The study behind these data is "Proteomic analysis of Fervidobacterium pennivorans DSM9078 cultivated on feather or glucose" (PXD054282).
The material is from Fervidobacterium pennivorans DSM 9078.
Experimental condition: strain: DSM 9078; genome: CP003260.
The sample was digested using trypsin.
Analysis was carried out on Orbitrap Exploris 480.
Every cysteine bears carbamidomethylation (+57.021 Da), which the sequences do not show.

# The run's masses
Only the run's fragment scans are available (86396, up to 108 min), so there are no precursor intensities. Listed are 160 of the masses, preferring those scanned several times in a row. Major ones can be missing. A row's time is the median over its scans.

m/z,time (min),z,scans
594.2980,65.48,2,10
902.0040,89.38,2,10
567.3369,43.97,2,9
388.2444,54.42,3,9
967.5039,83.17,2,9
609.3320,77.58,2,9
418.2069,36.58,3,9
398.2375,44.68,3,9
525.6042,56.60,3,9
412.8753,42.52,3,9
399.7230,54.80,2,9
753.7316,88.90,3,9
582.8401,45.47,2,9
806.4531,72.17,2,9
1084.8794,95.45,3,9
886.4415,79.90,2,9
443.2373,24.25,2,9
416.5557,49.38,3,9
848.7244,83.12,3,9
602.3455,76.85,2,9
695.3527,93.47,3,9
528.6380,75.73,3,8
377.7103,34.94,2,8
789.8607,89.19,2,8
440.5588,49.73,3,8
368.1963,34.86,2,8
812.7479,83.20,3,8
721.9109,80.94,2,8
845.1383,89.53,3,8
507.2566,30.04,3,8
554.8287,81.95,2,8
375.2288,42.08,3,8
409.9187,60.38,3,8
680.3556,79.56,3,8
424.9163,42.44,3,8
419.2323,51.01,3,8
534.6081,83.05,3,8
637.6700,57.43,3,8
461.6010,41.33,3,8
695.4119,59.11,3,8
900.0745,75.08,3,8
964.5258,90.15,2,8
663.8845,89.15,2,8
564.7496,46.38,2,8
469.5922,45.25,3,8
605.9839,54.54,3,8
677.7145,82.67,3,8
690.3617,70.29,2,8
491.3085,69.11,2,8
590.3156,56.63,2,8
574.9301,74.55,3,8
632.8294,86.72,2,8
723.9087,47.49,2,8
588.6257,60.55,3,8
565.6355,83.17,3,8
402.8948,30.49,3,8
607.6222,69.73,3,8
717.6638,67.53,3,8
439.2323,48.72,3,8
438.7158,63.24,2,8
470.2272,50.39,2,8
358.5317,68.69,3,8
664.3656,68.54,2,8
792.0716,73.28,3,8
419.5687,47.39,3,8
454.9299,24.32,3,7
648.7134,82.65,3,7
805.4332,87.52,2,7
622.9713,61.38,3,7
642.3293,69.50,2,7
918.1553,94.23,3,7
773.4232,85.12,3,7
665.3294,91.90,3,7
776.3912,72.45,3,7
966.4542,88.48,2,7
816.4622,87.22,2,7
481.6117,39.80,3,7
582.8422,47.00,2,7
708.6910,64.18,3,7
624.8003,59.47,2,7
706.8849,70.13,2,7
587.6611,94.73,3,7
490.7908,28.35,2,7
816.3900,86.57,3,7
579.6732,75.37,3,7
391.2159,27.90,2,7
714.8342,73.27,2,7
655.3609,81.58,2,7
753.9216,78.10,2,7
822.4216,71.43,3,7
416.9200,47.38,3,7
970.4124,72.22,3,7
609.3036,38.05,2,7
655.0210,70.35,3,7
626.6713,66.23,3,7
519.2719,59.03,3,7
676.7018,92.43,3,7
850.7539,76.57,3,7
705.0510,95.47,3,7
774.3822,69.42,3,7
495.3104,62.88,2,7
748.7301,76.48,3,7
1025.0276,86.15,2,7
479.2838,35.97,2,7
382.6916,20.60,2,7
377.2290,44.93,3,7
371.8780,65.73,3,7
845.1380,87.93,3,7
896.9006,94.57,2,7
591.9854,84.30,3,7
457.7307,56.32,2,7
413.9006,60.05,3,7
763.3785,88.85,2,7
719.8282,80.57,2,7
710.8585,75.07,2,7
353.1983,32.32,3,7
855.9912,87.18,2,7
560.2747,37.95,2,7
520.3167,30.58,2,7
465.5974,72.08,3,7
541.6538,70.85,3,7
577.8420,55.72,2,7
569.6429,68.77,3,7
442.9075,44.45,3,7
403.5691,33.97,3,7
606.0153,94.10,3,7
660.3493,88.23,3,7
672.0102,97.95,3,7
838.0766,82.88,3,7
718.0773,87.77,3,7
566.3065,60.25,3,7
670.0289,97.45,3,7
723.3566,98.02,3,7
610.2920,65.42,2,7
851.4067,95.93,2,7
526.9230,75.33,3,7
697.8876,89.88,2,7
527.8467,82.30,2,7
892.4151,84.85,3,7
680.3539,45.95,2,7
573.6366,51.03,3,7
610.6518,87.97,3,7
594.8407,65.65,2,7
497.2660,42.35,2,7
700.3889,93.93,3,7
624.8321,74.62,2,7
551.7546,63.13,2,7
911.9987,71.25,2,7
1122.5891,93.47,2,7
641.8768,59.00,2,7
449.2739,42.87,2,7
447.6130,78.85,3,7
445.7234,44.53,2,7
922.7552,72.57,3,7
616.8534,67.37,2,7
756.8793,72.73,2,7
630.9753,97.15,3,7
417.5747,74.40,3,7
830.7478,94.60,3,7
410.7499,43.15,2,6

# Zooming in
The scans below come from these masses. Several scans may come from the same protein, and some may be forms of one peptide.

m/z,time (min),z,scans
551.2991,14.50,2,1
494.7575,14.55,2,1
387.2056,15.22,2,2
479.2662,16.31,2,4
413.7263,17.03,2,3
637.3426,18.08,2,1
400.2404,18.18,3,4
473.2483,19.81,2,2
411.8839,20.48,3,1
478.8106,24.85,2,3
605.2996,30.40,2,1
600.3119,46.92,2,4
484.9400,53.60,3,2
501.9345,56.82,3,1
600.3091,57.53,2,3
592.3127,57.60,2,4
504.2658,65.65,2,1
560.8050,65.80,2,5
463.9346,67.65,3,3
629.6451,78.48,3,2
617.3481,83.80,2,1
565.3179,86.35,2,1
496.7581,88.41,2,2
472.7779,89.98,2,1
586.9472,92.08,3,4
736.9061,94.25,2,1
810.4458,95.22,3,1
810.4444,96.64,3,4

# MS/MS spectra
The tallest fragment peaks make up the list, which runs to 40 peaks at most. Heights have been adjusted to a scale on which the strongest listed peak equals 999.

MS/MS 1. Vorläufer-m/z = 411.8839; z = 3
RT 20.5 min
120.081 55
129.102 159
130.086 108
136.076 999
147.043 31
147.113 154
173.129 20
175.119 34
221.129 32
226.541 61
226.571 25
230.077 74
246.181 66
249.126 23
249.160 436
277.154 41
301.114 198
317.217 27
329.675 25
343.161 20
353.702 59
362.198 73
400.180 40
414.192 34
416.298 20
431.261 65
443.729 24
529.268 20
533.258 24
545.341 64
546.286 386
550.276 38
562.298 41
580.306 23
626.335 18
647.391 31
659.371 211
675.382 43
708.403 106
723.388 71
ID: VTFYPGKEHR (90%)
Source protein: Probable 2,3-bisphosphoglycerate-independent phosphoglycerate mutase (apgM, H9UC07)
Peak annotations:
120.081,imm. F
136.076,imm. Y
173.129,a2
175.119,y1
362.198,y6²⁺
443.729,y7²⁺
626.335,y5
723.388,y6

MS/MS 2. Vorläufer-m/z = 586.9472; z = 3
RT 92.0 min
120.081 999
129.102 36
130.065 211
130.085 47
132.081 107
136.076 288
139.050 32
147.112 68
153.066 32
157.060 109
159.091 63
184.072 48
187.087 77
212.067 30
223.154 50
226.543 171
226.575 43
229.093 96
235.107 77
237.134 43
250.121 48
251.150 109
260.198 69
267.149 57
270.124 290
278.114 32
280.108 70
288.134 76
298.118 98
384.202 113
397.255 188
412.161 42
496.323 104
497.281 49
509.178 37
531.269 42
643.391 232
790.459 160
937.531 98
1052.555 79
ID: EWNNYDFFFVHIK (99%)
Source protein: Probable 2,3-bisphosphoglycerate-independent phosphoglycerate mutase (apgM, H9UC07)
Peak annotations:
120.081,imm. F
129.102,y1-H2O
130.085,y1-NH3
136.076,imm. Y
147.112,y1
159.091,imm. W
223.154,int. HI-CO
229.093,int. NN
237.134,int. VH
250.121,int. NY-CO
251.150,int. HI
260.198,y2
278.114,int. NY
288.134,a2
298.118,b2-H2O
384.202,int. FVH
397.255,y3
412.161,b3-H2O
496.323,y4
531.269,int. FFVH
643.391,y5
790.459,y6
937.531,y7
1052.555,y8

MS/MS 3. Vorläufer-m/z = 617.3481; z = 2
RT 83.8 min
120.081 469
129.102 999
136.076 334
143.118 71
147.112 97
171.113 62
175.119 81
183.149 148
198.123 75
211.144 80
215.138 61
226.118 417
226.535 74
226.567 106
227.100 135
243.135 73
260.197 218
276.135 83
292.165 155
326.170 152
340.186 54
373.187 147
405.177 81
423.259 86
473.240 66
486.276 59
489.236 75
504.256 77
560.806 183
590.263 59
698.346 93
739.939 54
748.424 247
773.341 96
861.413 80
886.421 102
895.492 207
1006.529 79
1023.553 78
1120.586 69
ID: LPQFPEVYKL (99%)
Source protein: Probable 2,3-bisphosphoglycerate-independent phosphoglycerate mutase (apgM, H9UC07)
Peak annotations:
120.081,imm. F
136.076,imm. Y
183.149,a2
211.144,b2
260.197,y2
326.170,int. PEV
373.187,int. PQF
423.259,y3
473.240,int. FPEV
486.276,b4
489.236,int. PEVY
560.806,y9²⁺
698.346,int. PQFPEV
748.424,y6
895.492,y7
1006.529,y8-NH3
1023.553,y8

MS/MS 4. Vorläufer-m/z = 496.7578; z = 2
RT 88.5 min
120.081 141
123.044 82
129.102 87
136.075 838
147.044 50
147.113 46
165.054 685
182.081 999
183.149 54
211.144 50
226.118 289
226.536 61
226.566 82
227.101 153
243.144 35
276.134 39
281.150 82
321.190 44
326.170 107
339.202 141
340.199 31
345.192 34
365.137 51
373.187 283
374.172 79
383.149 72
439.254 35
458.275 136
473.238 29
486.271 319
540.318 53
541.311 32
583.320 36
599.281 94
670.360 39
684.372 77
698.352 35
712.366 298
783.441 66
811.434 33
Compared with scan 3, the neutral mass is about 241.18 Da lighter. Shared peaks include that scan's b2 and b4. Moved by the same mass: scan 3's y3 to 182.081 (y1 here).
ID: LPQFPEVY (99%)
Source protein: Probable 2,3-bisphosphoglycerate-independent phosphoglycerate mutase (apgM, H9UC07)
Peak annotations:
120.081,imm. F
136.075,imm. Y
182.081,y1
183.149,a2
211.144,b2
226.118,int. PQ
227.101,int. PE
276.134,int. QF
281.150,y2
321.190,b3-H2O
326.170,int. PEV
339.202,b3
373.187,int. PQF
374.172,int. FPE
458.275,a4
473.238,int. FPEV
486.271,b4
583.320,b5
599.281,int. PQFPE
684.372,a6
698.352,int. PQFPEV
712.366,b6
783.441,a7
811.434,b7

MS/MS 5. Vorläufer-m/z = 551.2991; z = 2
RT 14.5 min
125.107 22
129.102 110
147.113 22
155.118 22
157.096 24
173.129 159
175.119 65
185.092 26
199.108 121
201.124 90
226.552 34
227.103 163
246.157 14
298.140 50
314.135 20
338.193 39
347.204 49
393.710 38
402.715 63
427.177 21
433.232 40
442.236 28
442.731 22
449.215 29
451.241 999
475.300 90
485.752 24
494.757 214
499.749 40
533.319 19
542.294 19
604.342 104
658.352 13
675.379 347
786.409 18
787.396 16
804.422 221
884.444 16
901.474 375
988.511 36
ID: LSPEAEKTAR (99%)
Source protein: Probable 2,3-bisphosphoglycerate-independent phosphoglycerate mutase (apgM, H9UC07)
Peak annotations:
157.096,int. SP-CO
173.129,a2
175.119,y1
185.092,int. SP
199.108,int. PE-CO
201.124,b2
227.103,int. PE
246.157,y2
298.140,int. PEA
314.135,int. SPE
338.193,y6²⁺
347.204,y3
393.710,y7-H2O²⁺
402.715,y7²⁺
442.236,y8-H2O²⁺
442.731,y8-NH3²⁺
451.241,y8²⁺
475.300,y4
485.752,y9-H2O²⁺
494.757,y9²⁺
542.294,precursor-H2O²⁺
604.342,y5
658.352,y6-NH3
675.379,y6
786.409,y7-H2O
787.396,y7-NH3
804.422,y7
884.444,y8-NH3
901.474,y8
988.511,y9

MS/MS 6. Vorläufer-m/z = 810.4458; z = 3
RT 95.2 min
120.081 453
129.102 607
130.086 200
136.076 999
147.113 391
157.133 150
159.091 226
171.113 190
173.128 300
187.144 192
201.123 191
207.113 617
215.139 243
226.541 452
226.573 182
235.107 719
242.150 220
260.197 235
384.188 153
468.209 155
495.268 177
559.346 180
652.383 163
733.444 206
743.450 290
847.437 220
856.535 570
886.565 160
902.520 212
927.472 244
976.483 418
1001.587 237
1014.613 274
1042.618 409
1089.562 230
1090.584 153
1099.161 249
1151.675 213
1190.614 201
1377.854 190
ID: KLVGMTIIPTGQTIEDEIETLK (90%)
Source protein: Probable 2,3-bisphosphoglycerate-independent phosphoglycerate mutase (apgM, H9UC07)
Peak annotations:
129.102,y1-H2O
130.086,y1-NH3
147.113,y1
260.197,y2
384.188,int. PTGQ
743.450,b7
847.437,y7
856.535,b8
976.483,y8
1089.562,y9
1190.614,y10

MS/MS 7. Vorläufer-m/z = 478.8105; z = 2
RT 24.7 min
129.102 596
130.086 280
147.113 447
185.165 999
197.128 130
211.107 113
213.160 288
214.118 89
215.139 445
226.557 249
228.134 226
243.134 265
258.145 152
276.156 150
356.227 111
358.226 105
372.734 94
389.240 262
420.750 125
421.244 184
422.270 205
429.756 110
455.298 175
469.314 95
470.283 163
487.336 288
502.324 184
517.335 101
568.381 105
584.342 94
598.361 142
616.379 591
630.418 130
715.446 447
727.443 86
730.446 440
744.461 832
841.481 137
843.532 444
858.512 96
ID: IVNKLLEK (99%)
Source protein: Probable 2,3-bisphosphoglycerate-independent phosphoglycerate mutase (apgM, H9UC07)
Peak annotations:
129.102,y1-H2O
130.086,y1-NH3
147.113,y1
185.165,a2
213.160,b2
214.118,int. VN
215.139,int. LE-CO
243.134,int. LE
258.145,y2-H2O
276.156,y2
356.227,int. NKL
372.734,y6²⁺
389.240,y3
422.270,y7²⁺
455.298,b4
469.314,int. NKLL
502.324,y4
568.381,b5
630.418,y5
744.461,y6
843.532,y7

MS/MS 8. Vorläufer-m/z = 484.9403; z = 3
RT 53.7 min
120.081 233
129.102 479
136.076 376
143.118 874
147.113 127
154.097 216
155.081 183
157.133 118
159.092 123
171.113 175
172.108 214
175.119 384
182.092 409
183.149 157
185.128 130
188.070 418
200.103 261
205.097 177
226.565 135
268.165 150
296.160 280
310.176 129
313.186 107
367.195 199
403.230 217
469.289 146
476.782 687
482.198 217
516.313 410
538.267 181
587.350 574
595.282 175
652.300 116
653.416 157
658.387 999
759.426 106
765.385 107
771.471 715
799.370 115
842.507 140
ID: LRAGAIAVYPMYK (90%)
Source protein: Probable 2,3-bisphosphoglycerate-independent phosphoglycerate mutase (apgM, H9UC07)
Peak annotations:
129.102,y1-H2O
136.076,imm. Y
147.113,y1
310.176,y2
469.289,b5
538.267,y4
653.416,b7
Probable co-eluting peptide: QAIAALIDR/2 at m/z 485.79, with y1 175.119, b2 200.103, b3 313.186, y3 403.230, y4 516.313, y5 587.350, y6 658.387, y7 771.471, y8 842.507

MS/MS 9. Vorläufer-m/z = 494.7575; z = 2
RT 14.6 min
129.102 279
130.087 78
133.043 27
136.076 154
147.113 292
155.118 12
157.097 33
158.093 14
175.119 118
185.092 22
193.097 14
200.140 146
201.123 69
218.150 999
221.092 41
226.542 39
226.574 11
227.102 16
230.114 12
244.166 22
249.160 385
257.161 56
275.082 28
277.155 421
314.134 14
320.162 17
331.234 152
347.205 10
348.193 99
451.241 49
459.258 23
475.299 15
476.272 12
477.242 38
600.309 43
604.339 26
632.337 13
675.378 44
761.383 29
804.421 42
Relative to scan 5, the neutral mass is about 113.08 Da lighter. Shared peaks include that scan's y1, y3, y4, y5, y6, y7 and y8²⁺.
ID: SPEAEKTAR (90%)
Source protein: Probable 2,3-bisphosphoglycerate-independent phosphoglycerate mutase (apgM, H9UC07)
Peak annotations:
157.097,a2
158.093,y1-NH3
175.119,y1
185.092,b2
314.134,b3
347.205,y3
451.241,y8²⁺
475.299,y4
604.339,y5
675.378,y6
804.421,y7

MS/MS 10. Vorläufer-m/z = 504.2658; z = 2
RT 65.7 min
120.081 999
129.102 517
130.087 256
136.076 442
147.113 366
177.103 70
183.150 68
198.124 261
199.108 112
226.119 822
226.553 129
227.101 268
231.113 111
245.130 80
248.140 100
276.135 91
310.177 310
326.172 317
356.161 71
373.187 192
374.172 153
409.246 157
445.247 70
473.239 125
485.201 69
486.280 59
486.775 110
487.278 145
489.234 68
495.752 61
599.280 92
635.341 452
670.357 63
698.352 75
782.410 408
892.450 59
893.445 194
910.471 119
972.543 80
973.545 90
ID: PQFPEVYK (99%)
Source protein: Probable 2,3-bisphosphoglycerate-independent phosphoglycerate mutase (apgM, H9UC07)
Peak annotations:
120.081,imm. F
129.102,y1-H2O
130.087,y1-NH3
136.076,imm. Y
147.113,y1
198.124,a2
226.119,b2
245.130,int. FP
248.140,int. QF-CO
276.135,int. QF
310.177,y2
326.172,int. PEV
356.161,b3-NH3
373.187,b3
374.172,int. FPE
409.246,y3
473.239,int. FPEV
489.234,int. PEVY
495.752,precursor-NH3²⁺
599.280,b5
635.341,y5
670.357,a6
698.352,b6
782.410,y6
892.450,y7-H2O
893.445,y7-NH3
910.471,y7

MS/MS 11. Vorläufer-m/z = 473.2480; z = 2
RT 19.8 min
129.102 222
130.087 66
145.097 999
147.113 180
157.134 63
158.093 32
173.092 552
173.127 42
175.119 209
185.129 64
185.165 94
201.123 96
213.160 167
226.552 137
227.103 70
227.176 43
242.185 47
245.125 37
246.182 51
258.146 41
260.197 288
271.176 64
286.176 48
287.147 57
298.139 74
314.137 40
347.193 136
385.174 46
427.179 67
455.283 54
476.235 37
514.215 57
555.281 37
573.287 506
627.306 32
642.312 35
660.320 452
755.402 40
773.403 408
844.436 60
ID: TALSPEAEK (99%)
Source protein: Probable 2,3-bisphosphoglycerate-independent phosphoglycerate mutase (apgM, H9UC07)
Peak annotations:
129.102,y1-H2O
130.087,y1-NH3
145.097,a2
147.113,y1
157.134,int. AL-CO
173.092,b2
173.127,int. LS-CO
185.129,int. AL
201.123,int. LS
227.103,int. PE
258.146,y2-H2O
286.176,b3
287.147,y5²⁺
298.139,int. PEA
314.137,int. SPE
347.193,y3
385.174,int. SPEA
427.179,int. PEAE
476.235,y4
555.281,y5-H2O
573.287,y5
642.312,y6-H2O
660.320,y6
773.403,y7
844.436,y8

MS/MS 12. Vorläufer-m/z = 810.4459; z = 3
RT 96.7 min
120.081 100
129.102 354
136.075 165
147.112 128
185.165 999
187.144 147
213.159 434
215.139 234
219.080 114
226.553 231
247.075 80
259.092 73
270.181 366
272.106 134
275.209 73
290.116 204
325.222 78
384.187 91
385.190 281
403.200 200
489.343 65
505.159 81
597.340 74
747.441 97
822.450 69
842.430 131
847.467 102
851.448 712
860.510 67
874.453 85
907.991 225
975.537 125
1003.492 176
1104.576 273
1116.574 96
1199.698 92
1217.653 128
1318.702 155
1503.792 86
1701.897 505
ID: LVGMTIIPTGQTIEDEIETLKK (99%)
Source protein: Probable 2,3-bisphosphoglycerate-independent phosphoglycerate mutase (apgM, H9UC07)
Peak annotations:
129.102,y1-H2O
147.112,y1
185.165,a2
187.144,int. TI-CO
213.159,b2
215.139,int. TI
270.181,b3
272.106,int. GMT-H2O
275.209,y2
290.116,int. GMT
384.187,int. PTGQ
403.200,int. GMTI
489.343,y4
597.340,b6-H2O
851.448,y15²⁺
860.510,y7
907.991,y16²⁺
975.537,y8
1104.576,y9
1217.653,y10
1318.702,y11
1503.792,y13
1701.897,y15

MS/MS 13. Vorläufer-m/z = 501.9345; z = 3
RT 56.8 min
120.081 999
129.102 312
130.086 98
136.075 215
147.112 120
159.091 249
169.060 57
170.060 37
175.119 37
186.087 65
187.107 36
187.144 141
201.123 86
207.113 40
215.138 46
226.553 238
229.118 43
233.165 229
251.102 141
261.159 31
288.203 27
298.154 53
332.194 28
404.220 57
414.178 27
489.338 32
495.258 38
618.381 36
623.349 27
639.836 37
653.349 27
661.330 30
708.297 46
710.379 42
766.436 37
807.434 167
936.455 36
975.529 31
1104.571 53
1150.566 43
Compared with scan 12, the neutral mass is about 925.53 Da lighter. Shared peaks include scan 12's y1, y4, y8 and y9.
ID: GQTIEDEIETLKK (90%)
Source protein: Probable 2,3-bisphosphoglycerate-independent phosphoglycerate mutase (apgM, H9UC07)
Peak annotations:
129.102,y1-H2O
130.086,y1-NH3
147.112,y1
169.060,b2-NH3
186.087,b2
489.338,y4
618.381,y5
975.529,y8
1104.571,y9

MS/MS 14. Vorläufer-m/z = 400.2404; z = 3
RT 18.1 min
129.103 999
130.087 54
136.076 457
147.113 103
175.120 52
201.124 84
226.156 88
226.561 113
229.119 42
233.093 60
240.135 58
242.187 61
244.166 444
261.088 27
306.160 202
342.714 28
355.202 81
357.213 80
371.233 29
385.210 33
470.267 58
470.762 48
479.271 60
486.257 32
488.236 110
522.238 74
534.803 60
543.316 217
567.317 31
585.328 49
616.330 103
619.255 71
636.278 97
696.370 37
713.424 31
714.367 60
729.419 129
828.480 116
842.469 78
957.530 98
ID: IKEVLKDEPK (99%)
Source protein: Probable 2,3-bisphosphoglycerate-independent phosphoglycerate mutase (apgM, H9UC07)
Peak annotations:
129.103,y1-H2O
130.087,y1-NH3
147.113,y1
226.156,y2-H2O
242.187,b2
244.166,y2
355.202,y3-H2O
357.213,int. KEV
371.233,b3
470.267,y8-H2O²⁺
479.271,y8²⁺
486.257,int. LKDE
488.236,y4
534.803,y9-NH3²⁺
543.316,y9²⁺
616.330,y5
729.419,y6
828.480,y7
957.530,y8

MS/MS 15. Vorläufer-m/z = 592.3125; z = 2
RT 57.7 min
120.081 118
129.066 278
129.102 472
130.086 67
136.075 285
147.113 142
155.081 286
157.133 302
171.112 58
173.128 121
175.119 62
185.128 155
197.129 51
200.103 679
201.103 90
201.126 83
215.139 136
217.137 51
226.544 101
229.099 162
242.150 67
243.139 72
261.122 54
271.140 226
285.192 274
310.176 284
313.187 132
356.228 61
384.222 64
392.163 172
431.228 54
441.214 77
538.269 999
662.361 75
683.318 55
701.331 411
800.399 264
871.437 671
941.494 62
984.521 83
Compared with scan 8, the neutral mass is about 269.19 Da lighter. Recurring here: that scan's y1, y2 and y4. Moved by the same mass: scan 8's b5 to 200.103 (b3 here), b7 to 384.222 (b5 here).
ID: AGAIAVYPMYK (99%)
Source protein: Probable 2,3-bisphosphoglycerate-independent phosphoglycerate mutase (apgM, H9UC07)
Peak annotations:
129.066,b2
129.102,y1-H2O
130.086,y1-NH3
136.075,imm. Y
147.113,y1
157.133,int. AI-CO
171.112,int. AV
185.128,int. AI
200.103,b3
201.103,int. PM-CO
229.099,int. PM
242.150,int. GAI
261.122,int. YP
285.192,a4
310.176,y2
313.187,b4
356.228,a5
384.222,b5
392.163,int. YPM
431.228,int. AVYP
441.214,y3
538.269,y4
701.331,y5
800.399,y6
871.437,y7
984.521,y8

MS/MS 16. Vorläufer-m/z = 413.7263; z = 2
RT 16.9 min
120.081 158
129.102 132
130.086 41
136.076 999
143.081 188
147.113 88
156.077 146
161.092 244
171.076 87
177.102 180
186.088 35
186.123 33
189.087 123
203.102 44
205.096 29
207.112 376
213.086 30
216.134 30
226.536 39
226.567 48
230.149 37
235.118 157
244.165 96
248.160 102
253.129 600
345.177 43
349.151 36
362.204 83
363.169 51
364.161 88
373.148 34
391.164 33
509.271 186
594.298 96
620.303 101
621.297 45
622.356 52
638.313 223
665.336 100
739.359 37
ID: GFSKYPK (90%)
Source protein: Probable 2,3-bisphosphoglycerate-independent phosphoglycerate mutase (apgM, H9UC07)
Peak annotations:
120.081,imm. F
129.102,y1-H2O
130.086,y1-NH3
136.076,imm. Y
147.113,y1
177.102,a2
205.096,b2
244.165,y2
622.356,y5
Probable co-eluting peptide: STEFNTK/2 at m/z 413.70, with b2 189.087, y2 248.160, y3 362.204, y4 509.271, y5 638.313, y6 739.359

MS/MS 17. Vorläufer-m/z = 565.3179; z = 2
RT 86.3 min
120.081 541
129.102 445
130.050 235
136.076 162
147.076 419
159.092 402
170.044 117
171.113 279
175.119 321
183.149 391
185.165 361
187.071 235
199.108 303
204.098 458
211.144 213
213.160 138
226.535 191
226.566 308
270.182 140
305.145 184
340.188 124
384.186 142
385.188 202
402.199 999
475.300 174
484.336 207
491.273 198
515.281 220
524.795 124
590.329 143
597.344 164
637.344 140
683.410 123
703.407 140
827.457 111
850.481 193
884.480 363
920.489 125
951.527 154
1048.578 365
Against scan 12, this peptide measures about 1299.69 Da lighter. The peaks in common include that scan's b2 and b3. Moved by the same mass: scan 12's y13 to 204.098 (y2 here), y15 to 402.199 (y4 here).
ID: LVGMTIIPTGQ (99%)
Source protein: Probable 2,3-bisphosphoglycerate-independent phosphoglycerate mutase (apgM, H9UC07)
Peak annotations:
130.050,y1-NH3
147.076,y1
185.165,a2
187.071,y2-NH3
204.098,y2
213.160,b2
270.182,b3
305.145,y3
384.186,y4-H2O
402.199,y4
515.281,y5
597.344,b6-H2O

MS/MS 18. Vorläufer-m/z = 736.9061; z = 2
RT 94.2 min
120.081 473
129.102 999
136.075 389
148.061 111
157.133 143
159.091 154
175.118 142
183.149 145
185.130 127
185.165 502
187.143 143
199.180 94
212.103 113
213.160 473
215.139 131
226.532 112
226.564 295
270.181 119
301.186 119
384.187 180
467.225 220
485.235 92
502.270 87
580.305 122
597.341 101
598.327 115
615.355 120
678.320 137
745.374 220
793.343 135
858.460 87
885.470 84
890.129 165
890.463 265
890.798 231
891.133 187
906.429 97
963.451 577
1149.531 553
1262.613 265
Against scan 17, the neutral mass is about 343.18 Da heavier. Recurring here: scan 17's b2 and b3. Shifted by that mass: scan 17's y4 to 745.374 (y7 here), y5 to 858.460 (y8 here).
ID: LVGMTIIPTGQTIE (90%)
Source protein: Probable 2,3-bisphosphoglycerate-independent phosphoglycerate mutase (apgM, H9UC07)
Peak annotations:
148.061,y1
185.165,a2
213.160,b2
270.181,b3
384.187,int. PTGQ
485.235,int. PTGQT
502.270,b5
597.341,b6-H2O
615.355,b6
745.374,y7
858.460,y8

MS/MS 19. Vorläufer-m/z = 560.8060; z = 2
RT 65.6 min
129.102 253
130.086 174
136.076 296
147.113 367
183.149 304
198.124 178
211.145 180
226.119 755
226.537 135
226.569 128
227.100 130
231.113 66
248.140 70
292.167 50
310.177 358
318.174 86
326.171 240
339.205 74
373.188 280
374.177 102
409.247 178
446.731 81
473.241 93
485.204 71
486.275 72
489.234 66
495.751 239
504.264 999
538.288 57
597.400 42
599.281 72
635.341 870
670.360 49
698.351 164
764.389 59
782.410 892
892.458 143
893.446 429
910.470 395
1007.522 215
Compared with scan 10, the neutral mass is about 113.08 Da heavier. Recurring here: that scan's y1, y2, y3, y5, y6 and y7. Moved by the same mass: that scan's b2 to 339.205 (b3 here), b3 to 486.275 (b4 here).
ID: LPQFPEVYK (99%)
Source protein: Probable 2,3-bisphosphoglycerate-independent phosphoglycerate mutase (apgM, H9UC07)
Peak annotations:
129.102,y1-H2O
130.086,y1-NH3
136.076,imm. Y
147.113,y1
183.149,a2
198.124,int. PQ-CO
211.145,b2
226.119,int. PQ
292.167,y2-H2O
310.177,y2
318.174,y5²⁺
326.171,int. PEV
339.205,b3
373.188,int. PQF
409.247,y3
446.731,y7-H2O²⁺
473.241,int. FPEV
486.275,b4
489.234,int. PEVY
495.751,y8-NH3²⁺
504.264,y8²⁺
538.288,y4
599.281,int. PQFPE
635.341,y5
698.351,int. PQFPEV
782.410,y6
892.458,y7-H2O
893.446,y7-NH3
910.470,y7
1007.522,y8

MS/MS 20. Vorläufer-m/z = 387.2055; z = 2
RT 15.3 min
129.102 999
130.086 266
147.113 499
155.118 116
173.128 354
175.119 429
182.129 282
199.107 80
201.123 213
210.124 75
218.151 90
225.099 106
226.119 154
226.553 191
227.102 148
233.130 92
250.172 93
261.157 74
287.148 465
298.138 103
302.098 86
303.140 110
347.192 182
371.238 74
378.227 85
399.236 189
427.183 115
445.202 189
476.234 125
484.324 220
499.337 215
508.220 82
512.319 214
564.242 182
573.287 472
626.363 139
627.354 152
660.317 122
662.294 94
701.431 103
Relative to scan 11, the neutral mass is about 172.09 Da lighter. Recurring here: that scan's y1, y3, y4, y5, y5²⁺ and y6.
ID: LSPEAEK (98%)
Source protein: Probable 2,3-bisphosphoglycerate-independent phosphoglycerate mutase (apgM, H9UC07)
Peak annotations:
129.102,y1-H2O
130.086,y1-NH3
147.113,y1
173.128,a2
201.123,b2
287.148,y5²⁺
298.138,int. PEA
347.192,y3
427.183,int. PEAE
476.234,y4
573.287,y5
660.317,y6

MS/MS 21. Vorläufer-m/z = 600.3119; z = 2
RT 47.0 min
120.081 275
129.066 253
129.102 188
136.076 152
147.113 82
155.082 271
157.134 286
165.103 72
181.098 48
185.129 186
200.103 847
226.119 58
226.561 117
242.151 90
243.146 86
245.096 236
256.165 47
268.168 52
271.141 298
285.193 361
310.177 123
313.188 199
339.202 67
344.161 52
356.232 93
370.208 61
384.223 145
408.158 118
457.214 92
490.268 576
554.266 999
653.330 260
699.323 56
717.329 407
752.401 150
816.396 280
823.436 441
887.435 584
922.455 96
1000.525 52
Against scan 15, this peptide measures about 16.00 Da heavier. The peaks in common include scan 15's b2, b3, b4, b5, y1 and y2. Shifted by that mass: that scan's y3 to 457.214, y4 to 554.266, y5 to 717.329, y6 to 816.396, y7 to 887.435.
ID: AGAIAVYPM[Oxidation]YK (99%)
Source protein: Probable 2,3-bisphosphoglycerate-independent phosphoglycerate mutase (apgM, H9UC07)
Peak annotations:
129.066,b2
129.102,y1-H2O
136.076,imm. Y
147.113,y1
157.134,int. AI-CO
185.129,int. AI
200.103,b3
242.151,int. GAI
245.096,int. PM[Oxidation]
256.165,int. AIA
285.193,a4
310.177,y2
313.188,b4
356.232,a5
384.223,b5
408.158,int. YPM[Oxidation]
457.214,y3
490.268,y4-CH4SO
554.266,y4
653.330,y5-CH4SO
717.329,y5
752.401,y6-CH4SO
816.396,y6
823.436,y7-CH4SO
887.435,y7
1000.525,y8

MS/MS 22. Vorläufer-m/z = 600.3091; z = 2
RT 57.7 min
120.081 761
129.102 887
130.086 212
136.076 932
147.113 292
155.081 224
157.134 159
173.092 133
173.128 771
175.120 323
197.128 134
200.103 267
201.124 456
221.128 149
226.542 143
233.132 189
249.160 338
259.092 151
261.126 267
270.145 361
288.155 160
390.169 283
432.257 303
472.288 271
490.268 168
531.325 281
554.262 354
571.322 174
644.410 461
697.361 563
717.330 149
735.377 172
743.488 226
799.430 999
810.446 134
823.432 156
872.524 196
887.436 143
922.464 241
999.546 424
The same precursor as scan 21, but 11 min later. Shared peaks include that scan's b3, y1, y4, y5 and y7.
ID: AGAIAVYPM[Oxidation]YK (75%)
Source protein: Probable 2,3-bisphosphoglycerate-independent phosphoglycerate mutase (apgM, H9UC07), if the peptide is right
Peak annotations:
129.102,y1-H2O
130.086,y1-NH3
136.076,imm. Y
147.113,y1
200.103,b3
490.268,y4-CH4SO
554.262,y4
717.330,y5
823.432,y7-CH4SO
887.436,y7

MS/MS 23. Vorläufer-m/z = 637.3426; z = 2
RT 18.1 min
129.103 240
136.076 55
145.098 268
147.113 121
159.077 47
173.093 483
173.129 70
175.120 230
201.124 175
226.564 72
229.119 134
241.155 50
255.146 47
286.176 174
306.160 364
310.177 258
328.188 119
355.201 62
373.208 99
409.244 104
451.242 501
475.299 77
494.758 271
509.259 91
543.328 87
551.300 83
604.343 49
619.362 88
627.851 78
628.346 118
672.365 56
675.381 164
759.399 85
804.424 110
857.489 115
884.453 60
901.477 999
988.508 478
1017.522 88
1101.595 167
Relative to scan 5, this peptide measures about 172.09 Da heavier. Recurring here: scan 5's y4, y5, y6, y7, y8, y8²⁺, y9 and y9²⁺. Moved by the same mass: scan 5's b2 to 373.208 (b4 here).
ID: TALSPEAEKTAR (99%)
Source protein: Probable 2,3-bisphosphoglycerate-independent phosphoglycerate mutase (apgM, H9UC07)
Peak annotations:
145.098,a2
173.093,b2
173.129,int. LS-CO
175.120,y1
201.124,int. LS
286.176,b3
355.201,b4-H2O
373.208,b4
451.242,y8²⁺
475.299,y4
494.758,y9²⁺
551.300,y10²⁺
604.343,y5
675.381,y6
804.424,y7
884.453,y8-NH3
901.477,y8
988.508,y9
1101.595,y10

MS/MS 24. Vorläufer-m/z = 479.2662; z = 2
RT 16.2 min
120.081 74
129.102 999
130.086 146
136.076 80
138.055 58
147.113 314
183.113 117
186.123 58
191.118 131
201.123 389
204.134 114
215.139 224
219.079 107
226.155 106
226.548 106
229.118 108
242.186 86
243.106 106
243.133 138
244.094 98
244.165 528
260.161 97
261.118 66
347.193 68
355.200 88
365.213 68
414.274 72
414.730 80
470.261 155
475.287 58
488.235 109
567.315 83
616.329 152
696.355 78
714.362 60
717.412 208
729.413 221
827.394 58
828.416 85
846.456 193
Relative to scan 14, this peptide measures about 241.18 Da lighter. The peaks in common include that scan's y1, y2, y4, y5 and y6.
ID: EVLKDEPK (99%)
Source protein: Probable 2,3-bisphosphoglycerate-independent phosphoglycerate mutase (apgM, H9UC07)
Peak annotations:
129.102,y1-H2O
130.086,y1-NH3
147.113,y1
201.123,a2
226.155,y2-H2O
229.118,b2
242.186,int. LK
244.165,y2
355.200,y3-H2O
365.213,y6²⁺
470.261,precursor-H2O²⁺
488.235,y4
567.315,b5-H2O
616.329,y5
696.355,b6-H2O
714.362,b6
729.413,y6

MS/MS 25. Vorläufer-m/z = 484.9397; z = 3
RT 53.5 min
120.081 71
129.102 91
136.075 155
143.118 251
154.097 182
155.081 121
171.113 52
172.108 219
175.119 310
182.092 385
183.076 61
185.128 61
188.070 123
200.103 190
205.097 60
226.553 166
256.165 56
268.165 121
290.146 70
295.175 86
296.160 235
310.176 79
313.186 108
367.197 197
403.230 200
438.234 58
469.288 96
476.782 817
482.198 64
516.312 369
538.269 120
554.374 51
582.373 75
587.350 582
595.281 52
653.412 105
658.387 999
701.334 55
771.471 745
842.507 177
The same precursor as scan 8 and at about the same time. Shared peaks include that scan's b5, b7, y2 and y4.
ID: LRAGAIAVYPMYK (90%)
Source protein: Probable 2,3-bisphosphoglycerate-independent phosphoglycerate mutase (apgM, H9UC07)
Peak annotations:
129.102,y1-H2O
136.075,imm. Y
310.176,y2
469.288,b5
538.269,y4
554.374,a6
582.373,b6
653.412,b7
701.334,y5
Probable co-eluting peptide: QAIAALIDR/2 at m/z 485.79, with y1 175.119, b2 200.103, y2 290.146, b3 313.186, y3 403.230, y4 516.312, y5 587.350, y6 658.387, y7 771.471, y8 842.507

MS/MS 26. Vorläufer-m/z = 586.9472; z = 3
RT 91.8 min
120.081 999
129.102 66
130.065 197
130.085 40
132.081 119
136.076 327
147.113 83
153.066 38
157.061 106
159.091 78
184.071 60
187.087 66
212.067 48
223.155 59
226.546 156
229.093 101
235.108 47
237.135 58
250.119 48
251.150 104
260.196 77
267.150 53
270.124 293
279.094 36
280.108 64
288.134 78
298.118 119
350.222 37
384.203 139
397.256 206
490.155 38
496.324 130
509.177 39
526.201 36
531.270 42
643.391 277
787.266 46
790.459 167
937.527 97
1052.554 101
Same precursor as scan 2 and at about the same time. The peaks in common include scan 2's y1, y2, y3, y4, y5, y6, y7 and y8.
ID: EWNNYDFFFVHIK (99%)
Source protein: Probable 2,3-bisphosphoglycerate-independent phosphoglycerate mutase (apgM, H9UC07)
Peak annotations:
120.081,imm. F
129.102,y1-H2O
130.085,y1-NH3
136.076,imm. Y
147.113,y1
159.091,imm. W
223.155,int. HI-CO
229.093,int. NN
237.135,int. VH
251.150,int. HI
260.196,y2
288.134,a2
298.118,b2-H2O
384.203,int. FVH
397.256,y3
496.324,y4
526.201,b4-H2O
531.270,int. FFVH
643.391,y5
790.459,y6
937.527,y7
1052.554,y8

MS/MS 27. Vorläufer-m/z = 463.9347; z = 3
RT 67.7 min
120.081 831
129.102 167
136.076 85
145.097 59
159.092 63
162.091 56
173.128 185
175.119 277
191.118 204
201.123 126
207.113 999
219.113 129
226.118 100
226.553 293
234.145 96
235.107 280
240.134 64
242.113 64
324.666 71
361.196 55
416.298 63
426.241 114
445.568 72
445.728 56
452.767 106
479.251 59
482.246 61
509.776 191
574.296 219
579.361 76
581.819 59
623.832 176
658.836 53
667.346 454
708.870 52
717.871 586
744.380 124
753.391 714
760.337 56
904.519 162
Against scan 3, this peptide measures about 156.10 Da heavier. Moved by the same mass: that scan's y2 to 416.298 (y3 here), y3 to 579.361 (y4 here), y6 to 904.519 (y7 here).
ID: LPQFPEVYKLR (90%)
Source protein: Probable 2,3-bisphosphoglycerate-independent phosphoglycerate mutase (apgM, H9UC07)
Peak annotations:
120.081,imm. F
136.076,imm. Y
175.119,y1
416.298,y3
426.241,y10³⁺
452.767,y7²⁺
579.361,y4
581.819,y9-NH3²⁺
904.519,y7

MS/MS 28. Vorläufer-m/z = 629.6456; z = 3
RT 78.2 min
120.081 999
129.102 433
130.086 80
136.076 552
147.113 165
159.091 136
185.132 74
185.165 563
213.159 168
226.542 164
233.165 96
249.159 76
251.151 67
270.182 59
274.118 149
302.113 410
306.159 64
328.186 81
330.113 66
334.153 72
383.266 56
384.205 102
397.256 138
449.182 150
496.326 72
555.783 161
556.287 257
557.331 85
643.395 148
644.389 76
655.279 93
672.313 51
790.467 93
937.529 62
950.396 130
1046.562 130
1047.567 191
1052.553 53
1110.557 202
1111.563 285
Relative to scan 2, the neutral mass is about 128.10 Da heavier. Shared peaks include that scan's y1, y3, y4, y5, y6, y7 and y8.
ID: KEWNNYDFFFVHIK (99%)
Source protein: Probable 2,3-bisphosphoglycerate-independent phosphoglycerate mutase (apgM, H9UC07)
Peak annotations:
120.081,imm. F
129.102,y1-H2O
130.086,y1-NH3
136.076,imm. Y
147.113,y1
159.091,imm. W
384.205,int. FVH
397.256,y3
496.326,y4
643.395,y5
655.279,b5-NH3
672.313,b5
790.467,y6
937.529,y7
950.396,b7
1052.553,y8

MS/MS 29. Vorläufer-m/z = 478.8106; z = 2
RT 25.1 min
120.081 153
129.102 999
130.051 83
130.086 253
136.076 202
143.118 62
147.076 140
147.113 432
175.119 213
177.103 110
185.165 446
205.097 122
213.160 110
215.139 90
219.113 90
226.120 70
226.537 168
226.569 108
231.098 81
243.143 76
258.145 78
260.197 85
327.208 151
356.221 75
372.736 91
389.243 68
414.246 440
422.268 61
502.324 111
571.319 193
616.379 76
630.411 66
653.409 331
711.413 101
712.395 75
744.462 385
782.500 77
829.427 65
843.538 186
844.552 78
Same precursor as scan 7 and at about the same time. Shared peaks include that scan's y1, y3, y4, y5, y6, y6²⁺, y7 and y7²⁺.
ID: IVNKLLEK (99%)
Source protein: Probable 2,3-bisphosphoglycerate-independent phosphoglycerate mutase (apgM, H9UC07)
Peak annotations:
129.102,y1-H2O
130.086,y1-NH3
147.113,y1
185.165,a2
213.160,b2
258.145,y2-H2O
327.208,b3
356.221,int. LLE
372.736,y6²⁺
389.243,y3
422.268,y7²⁺
502.324,y4
630.411,y5
744.462,y6
843.538,y7

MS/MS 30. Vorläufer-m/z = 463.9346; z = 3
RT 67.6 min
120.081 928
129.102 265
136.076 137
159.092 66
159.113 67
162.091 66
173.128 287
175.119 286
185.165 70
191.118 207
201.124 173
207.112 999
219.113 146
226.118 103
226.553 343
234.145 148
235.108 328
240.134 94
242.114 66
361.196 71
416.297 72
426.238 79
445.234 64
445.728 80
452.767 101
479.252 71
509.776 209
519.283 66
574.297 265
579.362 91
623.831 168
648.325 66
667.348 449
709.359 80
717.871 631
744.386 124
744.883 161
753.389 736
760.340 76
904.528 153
Same precursor as scan 27 and at about the same time. The peaks in common include that scan's y1, y3, y4, y7, y7²⁺ and y10³⁺.
ID: LPQFPEVYKLR (90%)
Source protein: Probable 2,3-bisphosphoglycerate-independent phosphoglycerate mutase (apgM, H9UC07)
Peak annotations:
120.081,imm. F
136.076,imm. Y
175.119,y1
416.297,y3
426.238,y10³⁺
452.767,y7²⁺
579.362,y4
904.528,y7

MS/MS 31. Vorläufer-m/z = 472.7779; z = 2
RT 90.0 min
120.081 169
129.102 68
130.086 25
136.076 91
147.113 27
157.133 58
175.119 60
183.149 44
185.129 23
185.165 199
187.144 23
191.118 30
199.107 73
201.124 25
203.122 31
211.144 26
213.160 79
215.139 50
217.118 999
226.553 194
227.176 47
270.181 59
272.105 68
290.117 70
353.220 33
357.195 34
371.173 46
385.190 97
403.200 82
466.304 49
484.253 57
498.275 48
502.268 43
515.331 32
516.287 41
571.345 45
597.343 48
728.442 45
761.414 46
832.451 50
Relative to scan 17, the neutral mass is about 185.08 Da lighter. Recurring here: scan 17's b2 and b3. Shifted by that mass: scan 17's y4 to 217.118 (y2 here).
ID: LVGMTIIPT (95%)
Source protein: Probable 2,3-bisphosphoglycerate-independent phosphoglycerate mutase (apgM, H9UC07)
Peak annotations:
183.149,int. IP-CO
185.165,a2
187.144,int. TI-CO
199.107,y2-H2O
211.144,int. IP
213.160,b2
215.139,int. TI
217.118,y2
227.176,int. II
270.181,b3
272.105,int. GMT-H2O
290.117,int. GMT
403.200,int. GMTI
502.268,b5
597.343,b6-H2O
728.442,b7

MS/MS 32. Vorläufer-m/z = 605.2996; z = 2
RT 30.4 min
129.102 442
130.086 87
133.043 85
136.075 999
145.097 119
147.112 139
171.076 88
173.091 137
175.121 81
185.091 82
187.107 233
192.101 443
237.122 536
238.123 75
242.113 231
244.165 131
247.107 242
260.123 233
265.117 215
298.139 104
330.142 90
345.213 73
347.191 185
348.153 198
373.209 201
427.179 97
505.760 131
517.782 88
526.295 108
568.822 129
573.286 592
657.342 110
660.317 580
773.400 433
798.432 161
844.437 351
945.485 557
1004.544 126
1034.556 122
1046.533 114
Against scan 11, this peptide measures about 264.10 Da heavier. The peaks in common include that scan's y1, y3, y5, y6, y7 and y8.
ID: YTTALSPEAEK (90%)
Source protein: Probable 2,3-bisphosphoglycerate-independent phosphoglycerate mutase (apgM, H9UC07)
Peak annotations:
129.102,y1-H2O
130.086,y1-NH3
136.075,imm. Y
145.097,int. TA-CO
147.112,y1
173.091,int. TA
185.091,int. SP
237.122,a2
247.107,b2-H2O
265.117,b2
298.139,int. PEA
347.191,y3
348.153,b3-H2O
373.209,int. TALS
427.179,int. PEAE
573.286,y5
660.317,y6
773.400,y7
844.437,y8
945.485,y9
1046.533,y10

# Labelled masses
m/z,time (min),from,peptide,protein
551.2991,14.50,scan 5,LSPEAEKTAR,apgM
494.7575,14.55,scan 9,SPEAEKTAR,apgM
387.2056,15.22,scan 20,LSPEAEK,apgM
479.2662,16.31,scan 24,EVLKDEPK,apgM
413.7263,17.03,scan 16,GFSKYPK,apgM
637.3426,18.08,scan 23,TALSPEAEKTAR,apgM
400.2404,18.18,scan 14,IKEVLKDEPK,apgM
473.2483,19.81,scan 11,TALSPEAEK,apgM
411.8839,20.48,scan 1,VTFYPGKEHR,apgM
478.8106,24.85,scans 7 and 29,IVNKLLEK,apgM
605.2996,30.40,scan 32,YTTALSPEAEK,apgM
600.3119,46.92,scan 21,AGAIAVYPM[Oxidation]YK,apgM
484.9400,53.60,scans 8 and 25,LRAGAIAVYPMYK,apgM
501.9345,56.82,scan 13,GQTIEDEIETLKK,apgM
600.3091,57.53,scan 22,AGAIAVYPM[Oxidation]YK (uncertain),"apgM, if the peptide is right"
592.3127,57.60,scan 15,AGAIAVYPMYK,apgM
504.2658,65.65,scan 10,PQFPEVYK,apgM
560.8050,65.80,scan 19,LPQFPEVYK,apgM
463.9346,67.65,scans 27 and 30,LPQFPEVYKLR,apgM
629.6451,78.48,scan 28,KEWNNYDFFFVHIK,apgM
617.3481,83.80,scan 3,LPQFPEVYKL,apgM
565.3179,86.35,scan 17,LVGMTIIPTGQ,apgM
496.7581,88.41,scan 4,LPQFPEVY,apgM
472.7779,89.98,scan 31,LVGMTIIPT,apgM
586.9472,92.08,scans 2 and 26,EWNNYDFFFVHIK,apgM
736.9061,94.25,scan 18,LVGMTIIPTGQTIE,apgM
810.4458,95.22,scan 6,KLVGMTIIPTGQTIEDEIETLK,apgM
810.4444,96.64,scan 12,LVGMTIIPTGQTIEDEIETLKK,apgM

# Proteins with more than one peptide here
- Scans 1, 2, 3, 4, 5, 6, 7, 8, 9, 10, 11, 12, 13, 14, 15, 16, 17, 18, 19, 20, 21, 23, 24, 25, 26, 27, 28, 29, 30, 31 and 32: 26 peptides of Probable 2,3-bisphosphoglycerate-independent phosphoglycerate mutase (apgM, H9UC07). These scans cover residues 153-162, 190-221, 229-257 and 261-296 of its 403 residues. Scan 22 may belong here too.